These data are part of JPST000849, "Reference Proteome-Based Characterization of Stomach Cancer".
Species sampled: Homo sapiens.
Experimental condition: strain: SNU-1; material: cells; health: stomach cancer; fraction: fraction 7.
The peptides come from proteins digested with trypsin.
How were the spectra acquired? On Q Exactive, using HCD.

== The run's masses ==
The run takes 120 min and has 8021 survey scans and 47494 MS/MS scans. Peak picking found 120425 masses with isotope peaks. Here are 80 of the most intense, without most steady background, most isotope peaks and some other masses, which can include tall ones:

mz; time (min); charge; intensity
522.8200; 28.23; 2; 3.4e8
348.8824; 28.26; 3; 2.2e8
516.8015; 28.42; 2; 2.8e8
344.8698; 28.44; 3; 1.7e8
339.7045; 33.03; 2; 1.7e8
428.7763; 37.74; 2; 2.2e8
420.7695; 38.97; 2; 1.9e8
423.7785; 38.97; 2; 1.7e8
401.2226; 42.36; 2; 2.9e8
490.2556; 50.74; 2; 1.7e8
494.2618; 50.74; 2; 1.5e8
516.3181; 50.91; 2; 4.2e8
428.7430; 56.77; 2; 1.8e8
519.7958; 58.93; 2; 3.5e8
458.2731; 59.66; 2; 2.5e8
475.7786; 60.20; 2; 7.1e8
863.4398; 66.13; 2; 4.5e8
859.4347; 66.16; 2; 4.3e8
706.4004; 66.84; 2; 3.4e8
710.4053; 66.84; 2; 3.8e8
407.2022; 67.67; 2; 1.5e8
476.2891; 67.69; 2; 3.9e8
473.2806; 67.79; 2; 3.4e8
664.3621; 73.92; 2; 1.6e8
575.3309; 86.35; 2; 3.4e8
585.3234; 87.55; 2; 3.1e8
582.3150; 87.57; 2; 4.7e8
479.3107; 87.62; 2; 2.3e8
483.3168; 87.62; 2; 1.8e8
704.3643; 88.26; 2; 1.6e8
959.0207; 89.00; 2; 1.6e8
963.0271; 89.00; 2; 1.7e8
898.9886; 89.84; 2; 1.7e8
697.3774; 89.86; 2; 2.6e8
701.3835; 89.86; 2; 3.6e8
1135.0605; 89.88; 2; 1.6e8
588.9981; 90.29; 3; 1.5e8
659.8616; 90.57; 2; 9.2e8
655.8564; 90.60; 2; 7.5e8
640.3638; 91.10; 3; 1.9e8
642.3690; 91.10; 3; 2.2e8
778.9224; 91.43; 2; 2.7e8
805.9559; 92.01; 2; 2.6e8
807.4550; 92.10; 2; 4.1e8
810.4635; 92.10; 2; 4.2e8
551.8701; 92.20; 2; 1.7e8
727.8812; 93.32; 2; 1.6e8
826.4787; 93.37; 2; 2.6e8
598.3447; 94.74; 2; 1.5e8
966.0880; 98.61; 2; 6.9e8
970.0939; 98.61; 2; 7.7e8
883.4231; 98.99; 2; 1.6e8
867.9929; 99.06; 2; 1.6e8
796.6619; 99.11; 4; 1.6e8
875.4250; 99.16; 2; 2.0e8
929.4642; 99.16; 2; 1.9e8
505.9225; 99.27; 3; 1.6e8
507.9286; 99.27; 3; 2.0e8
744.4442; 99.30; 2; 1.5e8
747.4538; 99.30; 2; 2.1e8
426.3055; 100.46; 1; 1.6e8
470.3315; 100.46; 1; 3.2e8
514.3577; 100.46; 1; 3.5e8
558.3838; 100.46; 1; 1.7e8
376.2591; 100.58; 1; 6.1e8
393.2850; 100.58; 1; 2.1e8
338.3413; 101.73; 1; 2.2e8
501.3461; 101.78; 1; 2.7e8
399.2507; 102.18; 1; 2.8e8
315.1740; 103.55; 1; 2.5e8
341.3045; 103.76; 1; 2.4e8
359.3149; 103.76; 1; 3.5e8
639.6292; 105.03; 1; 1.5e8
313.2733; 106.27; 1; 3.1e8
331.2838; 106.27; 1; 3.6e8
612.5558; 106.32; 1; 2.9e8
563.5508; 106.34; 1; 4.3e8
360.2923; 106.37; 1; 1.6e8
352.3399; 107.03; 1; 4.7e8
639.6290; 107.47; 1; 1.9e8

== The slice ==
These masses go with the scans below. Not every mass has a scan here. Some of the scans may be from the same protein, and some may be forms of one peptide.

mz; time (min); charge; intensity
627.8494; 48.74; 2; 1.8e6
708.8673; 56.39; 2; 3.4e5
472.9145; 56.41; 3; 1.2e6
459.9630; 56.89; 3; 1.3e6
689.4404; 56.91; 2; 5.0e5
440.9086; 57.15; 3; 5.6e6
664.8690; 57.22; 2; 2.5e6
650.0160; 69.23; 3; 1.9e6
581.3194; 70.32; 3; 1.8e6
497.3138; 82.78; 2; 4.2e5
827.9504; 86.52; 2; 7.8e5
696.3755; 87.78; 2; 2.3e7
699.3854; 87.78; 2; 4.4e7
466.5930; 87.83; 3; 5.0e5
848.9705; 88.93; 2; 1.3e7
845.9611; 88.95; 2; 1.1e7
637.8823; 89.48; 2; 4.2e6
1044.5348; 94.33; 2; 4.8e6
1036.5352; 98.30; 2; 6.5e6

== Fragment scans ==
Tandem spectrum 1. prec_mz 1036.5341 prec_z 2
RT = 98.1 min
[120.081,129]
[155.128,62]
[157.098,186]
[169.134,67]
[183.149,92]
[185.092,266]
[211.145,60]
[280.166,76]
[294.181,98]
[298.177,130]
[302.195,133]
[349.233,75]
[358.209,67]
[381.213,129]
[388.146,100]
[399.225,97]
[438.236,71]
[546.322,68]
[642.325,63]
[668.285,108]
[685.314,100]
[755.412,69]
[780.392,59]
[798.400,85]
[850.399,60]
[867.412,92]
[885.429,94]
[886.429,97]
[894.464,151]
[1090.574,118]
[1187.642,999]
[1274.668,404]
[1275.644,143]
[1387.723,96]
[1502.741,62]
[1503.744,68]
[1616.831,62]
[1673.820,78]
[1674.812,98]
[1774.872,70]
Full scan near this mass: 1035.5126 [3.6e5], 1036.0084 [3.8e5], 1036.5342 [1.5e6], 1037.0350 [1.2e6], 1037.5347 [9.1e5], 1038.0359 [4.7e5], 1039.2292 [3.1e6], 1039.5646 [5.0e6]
Ions assigned: 155.128 (y_1 +K[+8.0142]); 302.195 (y_2 +F); 546.322 (y_4 +LM); 894.464 (y_7 +SFN); 1090.574 (y_9 +PV); 1187.642 (y_10 +P); 1274.668 (y_11 +S); 1616.831 (y_14 +NDL); 1774.872 (y_16 +TG); 185.092 (b_2 +SP); 298.177 (b_3 +I); 399.225 (b_4 +T); 685.314 (b_7 +GND); 798.400 (b_8 +L); 885.429 (b_9 +S); 280.166 (b_3-H2O); 381.213 (b_4-H2O); 438.236 (b_5-H2O); 668.285 (b_7-NH3); 780.392 (b_8-H2O); 867.412 (b_9-H2O); 157.098 (a_2); 183.149 (int(PI-CO)); 211.145 (int(PI)); 294.181 (int(PPV)); 388.146 (int(TGND)); 642.325 (int(PPVSFN)); 120.081 (F immonium); 886.429 (b_9 iso1)
Best match: SPITGNDLSPPVSFNLMFK[+8.0142] (0.99)
Protein: Glycine--tRNA ligase (GARS1, P41250)

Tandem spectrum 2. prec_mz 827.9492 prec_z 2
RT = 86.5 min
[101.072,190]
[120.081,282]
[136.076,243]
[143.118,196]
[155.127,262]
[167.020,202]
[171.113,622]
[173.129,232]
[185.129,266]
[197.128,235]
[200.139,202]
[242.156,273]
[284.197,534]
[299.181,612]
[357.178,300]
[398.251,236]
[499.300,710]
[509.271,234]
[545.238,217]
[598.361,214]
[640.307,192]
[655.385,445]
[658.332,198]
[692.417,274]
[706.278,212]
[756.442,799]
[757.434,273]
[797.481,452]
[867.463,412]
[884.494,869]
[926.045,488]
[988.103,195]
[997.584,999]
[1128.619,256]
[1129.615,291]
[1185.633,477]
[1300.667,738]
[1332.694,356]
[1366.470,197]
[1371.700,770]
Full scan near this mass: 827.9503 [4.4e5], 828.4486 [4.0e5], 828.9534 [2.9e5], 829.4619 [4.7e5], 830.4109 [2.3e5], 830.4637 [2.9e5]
Ions assigned: 155.127 (y_1 +K[+8.0142]); 242.156 (y_2 +S); 299.181 (y_3 +G); 398.251 (y_4 +V); 499.300 (y_5 +T); 598.361 (y_6 +V); 655.385 (y_7 +G); 756.442 (y_8 +T); 884.494 (y_9 +Q); 997.584 (y_10 +L); 1128.619 (y_11 +M); 1185.633 (y_12 +G); 1300.667 (y_13 +D); 1371.700 (y_14 +A); 171.113 (b_2 +LG); 284.197 (b_3 +I); 658.332 (b_7); 867.463 (y_9-NH3); 509.271 (b_6-H2O); 640.307 (b_7-H2O); 143.118 (a_2); 185.129 (int(IA)); 357.178 (int(GIAD)); 101.072 (Q immonium); 1129.615 (y_11 iso1)
Best match: LGIADGMLQTGVTVGSK[+8.0142] (0.99)
Protein: NAD(P)H oxidoreductase RTN4IP1, mitochondrial (RTN4IP1, Q8WWV3)

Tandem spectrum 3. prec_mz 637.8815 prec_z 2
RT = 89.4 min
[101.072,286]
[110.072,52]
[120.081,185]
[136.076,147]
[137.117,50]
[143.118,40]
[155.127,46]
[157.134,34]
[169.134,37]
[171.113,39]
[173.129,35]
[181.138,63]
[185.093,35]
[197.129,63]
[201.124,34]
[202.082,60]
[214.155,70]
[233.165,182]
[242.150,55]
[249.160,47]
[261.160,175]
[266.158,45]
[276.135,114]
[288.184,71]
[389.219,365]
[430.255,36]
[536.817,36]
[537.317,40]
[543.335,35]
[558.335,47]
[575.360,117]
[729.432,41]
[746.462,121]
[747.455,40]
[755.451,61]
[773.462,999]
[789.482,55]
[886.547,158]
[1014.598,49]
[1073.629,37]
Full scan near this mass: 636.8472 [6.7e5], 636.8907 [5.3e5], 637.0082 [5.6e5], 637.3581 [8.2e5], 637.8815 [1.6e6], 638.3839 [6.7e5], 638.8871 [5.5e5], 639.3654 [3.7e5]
Ions assigned: 181.138 (y_1 +R[+6.0201]); 575.360 (y_5); 288.184 (y_5^2); 773.462 (y_7 +PT); 886.547 (y_8 +L); 1014.598 (y_9 +Q); 261.160 (b_2 +LF); 389.219 (b_3 +Q); 558.335 (y_5-NH3); 755.451 (y_7-H2O); 233.165 (a_2); 173.129 (int(LS-CO)); 201.124 (int(LS)); 214.155 (int(QL-CO)); 242.150 (int(QL)); 276.135 (int(FQ)); 101.072 (Q immonium); 120.081 (F immonium)
Best match: LFQLPTPPLSR[+6.0201] (0.99)
Protein: Choline/ethanolaminephosphotransferase 1 (CEPT1, Q9Y6K0)

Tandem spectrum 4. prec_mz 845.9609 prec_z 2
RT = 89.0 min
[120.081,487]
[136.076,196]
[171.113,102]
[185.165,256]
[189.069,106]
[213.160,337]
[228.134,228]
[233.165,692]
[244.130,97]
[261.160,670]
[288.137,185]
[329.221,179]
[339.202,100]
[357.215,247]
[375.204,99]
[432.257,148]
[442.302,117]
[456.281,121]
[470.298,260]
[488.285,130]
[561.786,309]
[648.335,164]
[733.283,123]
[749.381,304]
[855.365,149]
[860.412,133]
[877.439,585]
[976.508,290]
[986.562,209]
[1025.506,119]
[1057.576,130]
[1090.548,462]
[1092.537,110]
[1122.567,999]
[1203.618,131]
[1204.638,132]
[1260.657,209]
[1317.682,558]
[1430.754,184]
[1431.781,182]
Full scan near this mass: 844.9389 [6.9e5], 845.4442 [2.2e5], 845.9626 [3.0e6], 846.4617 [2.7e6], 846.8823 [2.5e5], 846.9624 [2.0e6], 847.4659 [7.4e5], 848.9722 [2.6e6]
Ions assigned: 432.257 (y_4); 648.335 (y_6 +SE); 749.381 (y_7 +T); 877.439 (y_8 +Q); 976.508 (y_9 +V); 1090.548 (y_10 +N); 1203.618 (y_11 +L); 1260.657 (y_12 +G); 1317.682 (y_13 +G); 1430.754 (y_14 +I); 261.160 (b_2 +LF); 488.285 (b_5 +IGG); 860.412 (y_8-NH3); 233.165 (a_2); 171.113 (int(IG)); 228.134 (int(LN)); 375.204 (int(FIGG)); 120.081 (F immonium)
Best match: LFIGGLNVQTSESGLR (0.99)
Protein: Heterogeneous nuclear ribonucleoprotein A0 (HNRNPA0, Q13151)

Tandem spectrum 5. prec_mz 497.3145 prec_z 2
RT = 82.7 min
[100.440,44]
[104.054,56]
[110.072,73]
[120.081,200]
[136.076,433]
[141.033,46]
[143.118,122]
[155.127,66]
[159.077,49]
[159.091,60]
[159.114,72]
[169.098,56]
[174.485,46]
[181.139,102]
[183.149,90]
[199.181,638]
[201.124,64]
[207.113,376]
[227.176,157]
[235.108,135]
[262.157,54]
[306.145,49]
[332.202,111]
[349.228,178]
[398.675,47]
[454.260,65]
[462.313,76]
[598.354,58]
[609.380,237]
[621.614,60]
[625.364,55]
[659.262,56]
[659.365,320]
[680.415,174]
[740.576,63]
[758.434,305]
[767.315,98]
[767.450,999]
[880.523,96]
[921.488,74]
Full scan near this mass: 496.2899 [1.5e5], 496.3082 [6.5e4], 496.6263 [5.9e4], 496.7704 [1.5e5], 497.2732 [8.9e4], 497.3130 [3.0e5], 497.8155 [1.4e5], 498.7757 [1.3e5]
Ions assigned: 181.139 (y_1 +R[+6.0201]); 349.228 (y_3 +PA); 462.313 (y_4 +L); 609.380 (y_5 +F); 680.415 (y_6 +A); 767.450 (y_7 +S); 227.176 (b_2 +LL); 332.202 (y_3-NH3); 199.181 (a_2); 159.077 (int(SA)); 169.098 (int(PA)); 201.124 (int(LS)); 306.145 (int(SAF)); 120.081 (F immonium)
Best match: LLSAFLPAR[+6.0201] (0.99)
Protein: 1-acyl-sn-glycerol-3-phosphate acyltransferase epsilon (AGPAT5, Q9NUQ2)

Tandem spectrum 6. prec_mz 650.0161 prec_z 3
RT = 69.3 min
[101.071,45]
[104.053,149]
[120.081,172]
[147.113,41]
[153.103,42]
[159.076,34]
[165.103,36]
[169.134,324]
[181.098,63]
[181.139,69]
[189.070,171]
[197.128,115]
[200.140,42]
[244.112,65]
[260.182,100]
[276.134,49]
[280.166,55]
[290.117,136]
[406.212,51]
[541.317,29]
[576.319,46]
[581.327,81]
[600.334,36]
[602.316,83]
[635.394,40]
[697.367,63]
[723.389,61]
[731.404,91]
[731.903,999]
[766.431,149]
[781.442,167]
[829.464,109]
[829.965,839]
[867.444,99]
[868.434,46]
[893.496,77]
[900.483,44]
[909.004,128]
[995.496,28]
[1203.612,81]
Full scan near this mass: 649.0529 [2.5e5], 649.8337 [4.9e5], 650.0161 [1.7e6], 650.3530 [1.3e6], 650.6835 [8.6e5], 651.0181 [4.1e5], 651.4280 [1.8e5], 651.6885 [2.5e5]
Ions assigned: 181.139 (y_1 +R[+6.0201]); 635.394 (y_6); 766.431 (y_7 +M); 602.316 (y_11^2); 731.903 (y_13^2 +PR[+6.0201]); 781.442 (y_14^2 +V); 829.965 (y_15^2 +P); 909.004 (y_17^2 +GT); 189.070 (b_2 +MG); 290.117 (b_3 +T); 723.389 (y_13-NH3^2); 900.483 (y_17-NH3^2); 159.076 (int(GT)); 169.134 (int(PV-CO)); 197.128 (int(PV)); 260.182 (int(PR[+6.0201])); 101.071 (Q immonium); 104.053 (M immonium)
Best match: MGTPVPR[+6.0201]PPQDMGQIGVR[+6.0201] (0.99)
Protein: Splicing factor 3B subunit 2 (SF3B2, Q13435)

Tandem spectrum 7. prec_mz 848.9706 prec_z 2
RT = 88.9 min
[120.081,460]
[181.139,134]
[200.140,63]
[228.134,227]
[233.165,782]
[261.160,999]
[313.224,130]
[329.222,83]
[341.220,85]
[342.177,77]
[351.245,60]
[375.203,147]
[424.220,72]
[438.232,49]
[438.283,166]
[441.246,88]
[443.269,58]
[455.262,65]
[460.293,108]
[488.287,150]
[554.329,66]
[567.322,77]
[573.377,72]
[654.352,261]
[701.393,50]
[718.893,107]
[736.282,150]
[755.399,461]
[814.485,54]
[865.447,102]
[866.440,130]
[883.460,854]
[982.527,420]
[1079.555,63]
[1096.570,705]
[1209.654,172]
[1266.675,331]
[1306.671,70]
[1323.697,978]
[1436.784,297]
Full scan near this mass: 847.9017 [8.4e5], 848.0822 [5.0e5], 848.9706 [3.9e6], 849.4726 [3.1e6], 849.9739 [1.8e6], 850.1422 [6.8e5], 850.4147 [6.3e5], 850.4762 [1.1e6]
Against scan 4, this peptide measures about 6.02 Da heavier. Shared peaks include that scan's b_2 and b_5. Moved by the same mass: that scan's y_6 to 654.352, y_7 to 755.399, y_8 to 883.460, y_9 to 982.527, y_10 to 1096.570.
Ions assigned: 181.139 (y_1 +R[+6.0201]); 351.245 (y_3 +GL); 567.322 (y_5 +ES); 654.352 (y_6 +S); 755.399 (y_7 +T); 883.460 (y_8 +Q); 982.527 (y_9 +V); 1096.570 (y_10 +N); 1209.654 (y_11 +L); 1266.675 (y_12 +G); 1323.697 (y_13 +G); 1436.784 (y_14 +I); 718.893 (y_14^2); 261.160 (b_2 +LF); 488.287 (b_5 +IGG); 814.485 (b_8 +LNV); 865.447 (y_8-H2O); 866.440 (y_8-NH3); 1306.671 (y_13-NH3); 233.165 (a_2); 460.293 (a_5); 200.140 (int(LN-CO)); 228.134 (int(LN)); 341.220 (int(IGGL)); 342.177 (int(NVQ)); 375.203 (int(FIGG)); 455.262 (int(LNVQ)); 120.081 (F immonium)
Best match: LFIGGLNVQTSESGLR[+6.0201] (0.99)
Protein: Heterogeneous nuclear ribonucleoprotein A0 (HNRNPA0, Q13151)

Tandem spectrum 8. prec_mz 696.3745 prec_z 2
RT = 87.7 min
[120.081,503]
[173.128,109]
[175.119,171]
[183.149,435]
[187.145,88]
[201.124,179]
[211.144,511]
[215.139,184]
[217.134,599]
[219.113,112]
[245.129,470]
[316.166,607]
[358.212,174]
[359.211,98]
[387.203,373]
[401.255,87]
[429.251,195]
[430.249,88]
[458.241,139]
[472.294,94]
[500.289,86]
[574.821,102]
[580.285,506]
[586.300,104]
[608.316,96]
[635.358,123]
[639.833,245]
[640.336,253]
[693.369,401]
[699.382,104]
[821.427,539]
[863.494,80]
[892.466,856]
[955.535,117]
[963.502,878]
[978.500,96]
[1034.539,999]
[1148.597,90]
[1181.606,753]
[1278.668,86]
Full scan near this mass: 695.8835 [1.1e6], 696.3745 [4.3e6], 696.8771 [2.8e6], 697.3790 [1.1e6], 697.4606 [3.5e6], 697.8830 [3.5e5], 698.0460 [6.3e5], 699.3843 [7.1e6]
Ions assigned: 175.119 (y_1 +R); 580.285 (y_5); 693.369 (y_6 +I); 821.427 (y_7 +Q); 892.466 (y_8 +A); 963.502 (y_9 +A); 1034.539 (y_10 +A); 1181.606 (y_11 +F); 1278.668 (y_12 +P); 639.833 (y_12^2); 211.144 (b_2 +LP); 358.212 (b_3 +F); 429.251 (b_4 +A); 500.289 (b_5 +A); 699.382 (b_7 +AQ); 183.149 (a_2); 401.255 (a_4); 472.294 (a_5); 217.134 (int(PF-CO)); 219.113 (int(FA)); 245.129 (int(PF)); 316.166 (int(PFA)); 387.203 (int(PFAA)); 458.241 (int(PFAAA)); 586.300 (int(PFAAAQ)); 120.081 (F immonium); 640.336 (y_12^2 iso1)
Best match: LPFAAAQIGNSFR (0.99)
Protein: Glycine--tRNA ligase (GARS1, P41250)

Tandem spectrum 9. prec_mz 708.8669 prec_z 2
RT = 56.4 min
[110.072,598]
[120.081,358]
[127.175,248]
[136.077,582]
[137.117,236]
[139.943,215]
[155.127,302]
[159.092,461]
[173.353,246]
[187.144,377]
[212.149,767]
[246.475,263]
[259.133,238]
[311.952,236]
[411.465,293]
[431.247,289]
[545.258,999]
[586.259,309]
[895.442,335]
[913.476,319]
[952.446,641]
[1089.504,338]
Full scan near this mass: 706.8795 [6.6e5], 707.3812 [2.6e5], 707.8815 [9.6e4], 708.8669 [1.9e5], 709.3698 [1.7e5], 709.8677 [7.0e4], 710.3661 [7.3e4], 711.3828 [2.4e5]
Ions assigned: 155.127 (y_1 +K[+8.0142]); 212.149 (y_2 +G); 895.442 (y_7); 952.446 (y_8 +G); 1089.504 (y_9 +H); 545.258 (y_9^2); 913.476 (b_8); 137.117 (y_1-H2O); 187.144 (a_2); 110.072 (H immonium); 136.077 (Y immonium)
Best match: LTIHGDLYYEGK[+8.0142] (0.99)
Protein: Splicing factor 3B subunit 2 (SF3B2, Q13435)

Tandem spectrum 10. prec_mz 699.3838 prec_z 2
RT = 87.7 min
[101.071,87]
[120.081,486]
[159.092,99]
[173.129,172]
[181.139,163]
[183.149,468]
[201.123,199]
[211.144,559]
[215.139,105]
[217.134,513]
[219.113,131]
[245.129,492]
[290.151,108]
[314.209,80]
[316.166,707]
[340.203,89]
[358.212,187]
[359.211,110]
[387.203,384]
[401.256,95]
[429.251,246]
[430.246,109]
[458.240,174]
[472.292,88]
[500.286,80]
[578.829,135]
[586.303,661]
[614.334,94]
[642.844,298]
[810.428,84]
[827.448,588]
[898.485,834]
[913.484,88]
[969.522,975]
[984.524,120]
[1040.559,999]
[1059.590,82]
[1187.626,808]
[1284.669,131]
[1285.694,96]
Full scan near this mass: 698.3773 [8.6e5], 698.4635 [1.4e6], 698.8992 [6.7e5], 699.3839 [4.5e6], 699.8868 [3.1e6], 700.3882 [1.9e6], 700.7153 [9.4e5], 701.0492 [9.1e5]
Against scan 8, this peptide measures about 6.02 Da heavier. The peaks in common include that scan's b_2, b_3, b_4 and b_5. Shifted by that mass: scan 8's y_1 to 181.139, y_5 to 586.303, y_7 to 827.448, y_8 to 898.485, y_9 to 969.522.
Ions assigned: 181.139 (y_1 +R[+6.0201]); 586.303 (y_5); 827.448 (y_7 +QI); 898.485 (y_8 +A); 969.522 (y_9 +A); 1040.559 (y_10 +A); 1187.626 (y_11 +F); 1284.669 (y_12 +P); 642.844 (y_12^2); 211.144 (b_2 +LP); 358.212 (b_3 +F); 429.251 (b_4 +A); 500.286 (b_5 +A); 810.428 (y_7-NH3); 340.203 (b_3-H2O); 183.149 (a_2); 401.256 (a_4); 472.292 (a_5); 217.134 (int(PF-CO)); 219.113 (int(FA)); 245.129 (int(PF)); 290.151 (int(FAA)); 316.166 (int(PFA)); 387.203 (int(PFAA)); 458.240 (int(PFAAA)); 101.071 (Q immonium); 120.081 (F immonium)
Best match: LPFAAAQIGNSFR[+6.0201] (0.99)
Protein: Glycine--tRNA ligase (GARS1, P41250)

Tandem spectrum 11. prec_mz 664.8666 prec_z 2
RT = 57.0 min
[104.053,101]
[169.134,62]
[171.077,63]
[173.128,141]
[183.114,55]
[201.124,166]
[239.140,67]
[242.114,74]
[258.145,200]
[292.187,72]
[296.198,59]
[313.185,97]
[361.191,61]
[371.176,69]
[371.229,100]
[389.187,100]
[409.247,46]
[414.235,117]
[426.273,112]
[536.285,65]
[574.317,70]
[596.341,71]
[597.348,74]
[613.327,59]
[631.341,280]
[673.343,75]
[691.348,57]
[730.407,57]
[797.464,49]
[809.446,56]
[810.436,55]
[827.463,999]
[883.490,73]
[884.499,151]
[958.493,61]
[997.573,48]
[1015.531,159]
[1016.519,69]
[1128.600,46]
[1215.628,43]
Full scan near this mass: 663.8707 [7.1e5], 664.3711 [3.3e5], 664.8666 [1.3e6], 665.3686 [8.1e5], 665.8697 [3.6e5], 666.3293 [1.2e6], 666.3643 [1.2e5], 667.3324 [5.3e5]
Ions assigned: 292.187 (y_2 +HK[+8.0142]); 574.317 (y_5 +PNA); 631.341 (y_6 +G); 730.407 (y_7 +V); 827.463 (y_8 +P); 414.235 (y_8^2); 958.493 (y_9 +M); 1015.531 (y_10 +G); 1128.600 (y_11 +L); 1215.628 (y_12 +S); 201.124 (b_2 +IS); 371.229 (b_4 +LG); 810.436 (y_8-NH3); 183.114 (b_2-H2O); 296.198 (b_3-H2O); 173.128 (a_2); 258.145 (int(SLG)); 389.187 (int(SLGM)); 536.285 (int(PVGPNA)); 104.053 (M immonium)
Best match: ISLGMPVGPNAHK[+8.0142] (0.99)
Protein: Splicing factor 3B subunit 2 (SF3B2, Q13435)

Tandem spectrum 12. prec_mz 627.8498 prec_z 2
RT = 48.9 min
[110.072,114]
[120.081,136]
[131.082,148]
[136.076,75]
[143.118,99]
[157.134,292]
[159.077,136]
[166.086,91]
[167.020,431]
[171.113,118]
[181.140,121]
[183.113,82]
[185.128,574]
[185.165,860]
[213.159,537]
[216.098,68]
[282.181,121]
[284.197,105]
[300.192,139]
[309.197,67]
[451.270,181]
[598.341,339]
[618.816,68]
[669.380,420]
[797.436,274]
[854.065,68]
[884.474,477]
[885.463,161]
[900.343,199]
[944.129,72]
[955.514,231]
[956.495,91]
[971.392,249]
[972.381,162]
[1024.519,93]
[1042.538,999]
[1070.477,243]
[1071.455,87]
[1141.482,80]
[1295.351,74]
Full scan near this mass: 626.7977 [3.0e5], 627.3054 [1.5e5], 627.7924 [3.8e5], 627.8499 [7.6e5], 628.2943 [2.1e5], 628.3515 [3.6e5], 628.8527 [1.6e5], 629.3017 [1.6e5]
Ions assigned: 181.140 (y_1 +R[+6.0201]); 309.197 (y_2 +Q); 451.270 (y_4 +AA); 598.341 (y_5 +F); 669.380 (y_6 +A); 797.436 (y_7 +Q); 884.474 (y_8 +S); 955.514 (y_9 +A); 1042.538 (y_10 +S); 213.159 (b_2 +VL); 300.192 (b_3 +S); 1024.519 (y_10-H2O); 282.181 (b_3-H2O); 185.165 (a_2); 131.082 (int(SA-CO)); 159.077 (int(SA)); 216.098 (int(SQ)); 120.081 (F immonium)
Best match: VLSASQAFAAQR[+6.0201] (0.99)
Protein: 1-acyl-sn-glycerol-3-phosphate acyltransferase epsilon (AGPAT5, Q9NUQ2)

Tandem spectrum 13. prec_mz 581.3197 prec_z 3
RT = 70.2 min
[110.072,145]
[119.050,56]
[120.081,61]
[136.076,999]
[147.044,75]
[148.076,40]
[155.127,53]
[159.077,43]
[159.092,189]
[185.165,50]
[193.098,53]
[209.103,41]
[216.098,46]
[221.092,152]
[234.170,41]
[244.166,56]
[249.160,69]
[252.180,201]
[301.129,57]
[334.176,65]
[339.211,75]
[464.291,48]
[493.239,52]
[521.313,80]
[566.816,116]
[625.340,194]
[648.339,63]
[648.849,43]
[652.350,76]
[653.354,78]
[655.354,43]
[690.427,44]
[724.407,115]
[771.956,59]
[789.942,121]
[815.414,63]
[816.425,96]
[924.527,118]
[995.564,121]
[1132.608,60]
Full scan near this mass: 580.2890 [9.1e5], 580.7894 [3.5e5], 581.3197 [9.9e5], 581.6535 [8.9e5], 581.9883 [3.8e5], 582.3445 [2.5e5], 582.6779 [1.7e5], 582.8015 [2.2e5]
Ions assigned: 155.127 (y_1 +K[+8.0142]); 252.180 (y_2 +P); 339.211 (y_3 +S); 625.340 (y_6 +GQT); 724.407 (y_7 +V); 924.527 (y_9 +SL); 995.564 (y_10 +A); 1132.608 (y_11 +H); 566.816 (y_11^2); 648.339 (y_12^2 +Y); 789.942 (y_15^2 +GLI); 221.092 (b_2 +YG); 334.176 (b_3 +L); 234.170 (y_2-H2O); 193.098 (a_2); 159.077 (int(AS)); 209.103 (int(HA)); 301.129 (int(YH)); 110.072 (H immonium); 136.076 (Y immonium)
Best match: YGLIYHASLVGQTSPK[+8.0142] (0.99)
Protein: Nucleolar protein 58 (NOP58, Q9Y2X3)

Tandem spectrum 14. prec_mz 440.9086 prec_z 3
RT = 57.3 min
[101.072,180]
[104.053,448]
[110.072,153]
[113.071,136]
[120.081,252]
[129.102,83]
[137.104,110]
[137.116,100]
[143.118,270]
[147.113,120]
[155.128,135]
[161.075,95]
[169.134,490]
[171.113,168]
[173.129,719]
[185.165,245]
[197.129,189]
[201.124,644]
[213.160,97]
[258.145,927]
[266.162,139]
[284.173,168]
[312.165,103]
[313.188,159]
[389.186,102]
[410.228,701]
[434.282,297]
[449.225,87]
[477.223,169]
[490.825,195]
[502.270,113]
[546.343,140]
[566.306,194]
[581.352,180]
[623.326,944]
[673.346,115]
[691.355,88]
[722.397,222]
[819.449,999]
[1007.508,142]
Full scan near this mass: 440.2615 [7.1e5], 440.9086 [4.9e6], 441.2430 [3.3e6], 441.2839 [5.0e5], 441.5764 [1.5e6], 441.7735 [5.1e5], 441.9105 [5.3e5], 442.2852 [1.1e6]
Relative to scan 11, the neutral mass is about 8.01 Da lighter. Recurring here: scan 11's b_2. Moved by the same mass: scan 11's y_2 to 284.173, y_5 to 566.306, y_6 to 623.326, y_7 to 722.397, y_8 to 819.449.
Ions assigned: 147.113 (y_1 +K); 284.173 (y_2 +H); 566.306 (y_5 +PNA); 623.326 (y_6 +G); 312.165 (y_6^2); 722.397 (y_7 +V); 819.449 (y_8 +P); 410.228 (y_8^2); 1007.508 (y_10 +GM); 201.124 (b_2 +IS); 502.270 (b_5 +LGM); 129.102 (y_1-H2O); 266.162 (y_2-H2O); 173.129 (a_2); 143.118 (int(LG-CO)); 169.134 (int(PV-CO)); 171.113 (int(LG)); 197.129 (int(PV)); 258.145 (int(SLG)); 389.186 (int(SLGM)); 104.053 (M immonium); 110.072 (H immonium)
Best match: ISLGMPVGPNAHK (0.99)
Protein: Splicing factor 3B subunit 2 (SF3B2, Q13435)

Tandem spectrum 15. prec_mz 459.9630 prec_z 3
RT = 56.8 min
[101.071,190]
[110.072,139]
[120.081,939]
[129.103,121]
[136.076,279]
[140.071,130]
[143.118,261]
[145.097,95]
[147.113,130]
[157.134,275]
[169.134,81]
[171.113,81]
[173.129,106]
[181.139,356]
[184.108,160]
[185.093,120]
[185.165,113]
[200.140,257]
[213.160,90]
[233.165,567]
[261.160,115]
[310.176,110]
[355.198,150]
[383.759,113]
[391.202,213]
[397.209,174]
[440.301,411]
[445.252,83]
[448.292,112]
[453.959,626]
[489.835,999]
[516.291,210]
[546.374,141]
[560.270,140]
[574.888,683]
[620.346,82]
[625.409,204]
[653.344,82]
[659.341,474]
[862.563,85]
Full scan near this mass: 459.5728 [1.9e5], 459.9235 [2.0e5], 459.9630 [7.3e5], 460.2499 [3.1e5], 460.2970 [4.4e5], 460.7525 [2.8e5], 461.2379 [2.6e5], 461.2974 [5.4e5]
Ions assigned: 181.139 (y_1 +R[+6.0201]); 383.759 (y_6^2); 440.301 (y_7^2 +L); 489.835 (y_8^2 +V); 546.374 (y_9^2 +I); 574.888 (y_10^2 +G); 625.409 (y_11^2 +T); 862.563 (y_7-NH3); 101.071 (a_1); 453.959 (precursor-H2O^3)
Best match: QTGIVLNR[+6.0201]PVLR[+6.0201] (0.99)
Protein: Splicing factor 3B subunit 2 (SF3B2, Q13435)

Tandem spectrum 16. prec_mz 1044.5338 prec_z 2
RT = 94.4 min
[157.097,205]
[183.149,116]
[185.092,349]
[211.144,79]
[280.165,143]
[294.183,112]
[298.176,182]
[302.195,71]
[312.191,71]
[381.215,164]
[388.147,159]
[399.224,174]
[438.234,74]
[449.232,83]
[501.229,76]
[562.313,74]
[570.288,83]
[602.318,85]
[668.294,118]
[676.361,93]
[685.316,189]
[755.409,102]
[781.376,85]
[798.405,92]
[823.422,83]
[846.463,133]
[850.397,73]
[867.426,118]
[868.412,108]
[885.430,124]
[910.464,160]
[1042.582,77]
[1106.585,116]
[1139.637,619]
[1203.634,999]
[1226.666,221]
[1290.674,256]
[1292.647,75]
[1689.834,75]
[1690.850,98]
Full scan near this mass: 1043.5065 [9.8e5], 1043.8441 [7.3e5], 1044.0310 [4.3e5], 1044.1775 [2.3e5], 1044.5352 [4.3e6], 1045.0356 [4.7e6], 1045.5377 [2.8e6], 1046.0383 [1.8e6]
Against scan 1, the neutral mass is about 16.00 Da heavier. Shared peaks include that scan's b_2, b_3, b_4, b_7, b_8, b_9 and y_2. Moved by the same mass: scan 1's y_4 to 562.313, y_7 to 910.464, y_9 to 1106.585, y_10 to 1203.634, y_11 to 1290.674.
Ions assigned: 302.195 (y_2 +FK[+8.0142]); 449.232 (y_3 +M[+15.9949]); 562.313 (y_4 +L); 676.361 (y_5 +N); 823.422 (y_6 +F); 910.464 (y_7 +S); 1106.585 (y_9 +PV); 1203.634 (y_10 +P); 602.318 (y_10^2); 1290.674 (y_11 +S); 1689.834 (y_15); 185.092 (b_2 +SP); 298.176 (b_3 +I); 399.224 (b_4 +T); 570.288 (b_6 +GN); 685.316 (b_7 +D); 798.405 (b_8 +L); 885.430 (b_9 +S); 846.463 (y_7-CH4SO); 1042.582 (y_9-CH4SO); 1139.637 (y_10-CH4SO); 1226.666 (y_11-CH4SO); 280.165 (b_3-H2O); 381.215 (b_4-H2O); 438.234 (b_5-H2O); 668.294 (b_7-NH3); 781.376 (b_8-NH3); 867.426 (b_9-H2O); 868.412 (b_9-NH3); 157.097 (a_2); 183.149 (int(PI-CO)); 211.144 (int(PI)); 294.183 (int(PPV)); 312.191 (int(PIT)); 388.147 (int(TGND)); 1690.850 (y_15 iso1)
Best match: SPITGNDLSPPVSFNLM[+15.9949]FK[+8.0142] (0.99)
Protein: Glycine--tRNA ligase (GARS1, P41250)

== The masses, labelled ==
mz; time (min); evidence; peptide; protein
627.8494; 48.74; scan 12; VLSASQAFAAQR[+6.0201]; AGPAT5
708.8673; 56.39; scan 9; LTIHGDLYYEGK[+8.0142]; SF3B2
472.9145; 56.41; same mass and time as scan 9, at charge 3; LTIHGDLYYEGK[+8.0142]; SF3B2
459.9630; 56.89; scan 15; QTGIVLNR[+6.0201]PVLR[+6.0201]; SF3B2
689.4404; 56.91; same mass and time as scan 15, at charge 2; QTGIVLNR[+6.0201]PVLR[+6.0201]; SF3B2
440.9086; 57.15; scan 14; ISLGMPVGPNAHK; SF3B2
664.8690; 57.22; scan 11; ISLGMPVGPNAHK[+8.0142]; SF3B2
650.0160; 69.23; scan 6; MGTPVPR[+6.0201]PPQDMGQIGVR[+6.0201]; SF3B2
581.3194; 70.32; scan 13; YGLIYHASLVGQTSPK[+8.0142]; NOP58
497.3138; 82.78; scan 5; LLSAFLPAR[+6.0201]; AGPAT5
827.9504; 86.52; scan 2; LGIADGMLQTGVTVGSK[+8.0142]; RTN4IP1
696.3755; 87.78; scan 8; LPFAAAQIGNSFR; GARS1
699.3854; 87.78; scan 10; LPFAAAQIGNSFR[+6.0201]; GARS1
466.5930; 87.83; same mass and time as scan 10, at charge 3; LPFAAAQIGNSFR[+6.0201]; GARS1
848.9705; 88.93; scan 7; LFIGGLNVQTSESGLR[+6.0201]; HNRNPA0
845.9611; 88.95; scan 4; LFIGGLNVQTSESGLR; HNRNPA0
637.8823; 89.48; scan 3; LFQLPTPPLSR[+6.0201]; CEPT1
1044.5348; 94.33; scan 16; SPITGNDLSPPVSFNLM[+15.9949]FK[+8.0142]; GARS1
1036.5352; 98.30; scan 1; SPITGNDLSPPVSFNLMFK[+8.0142]; GARS1

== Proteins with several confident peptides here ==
- Scans 1, 8, 10 and 16: 2 peptides of Glycine--tRNA ligase (GARS1, P41250). These scans cover residues 265-283 and 319-331 of its 739 residues.
- Scans 5 and 12: 2 peptides of 1-acyl-sn-glycerol-3-phosphate acyltransferase epsilon (AGPAT5, Q9NUQ2). These scans cover residues 37-45 and 184-195 of its 364 residues.
- Scans 6, 9, 11, 14 and 15: 4 peptides of Splicing factor 3B subunit 2 (SF3B2, Q13435). These scans cover residues 60-71, 199-216, 584-595 and 615-627 of its 895 residues.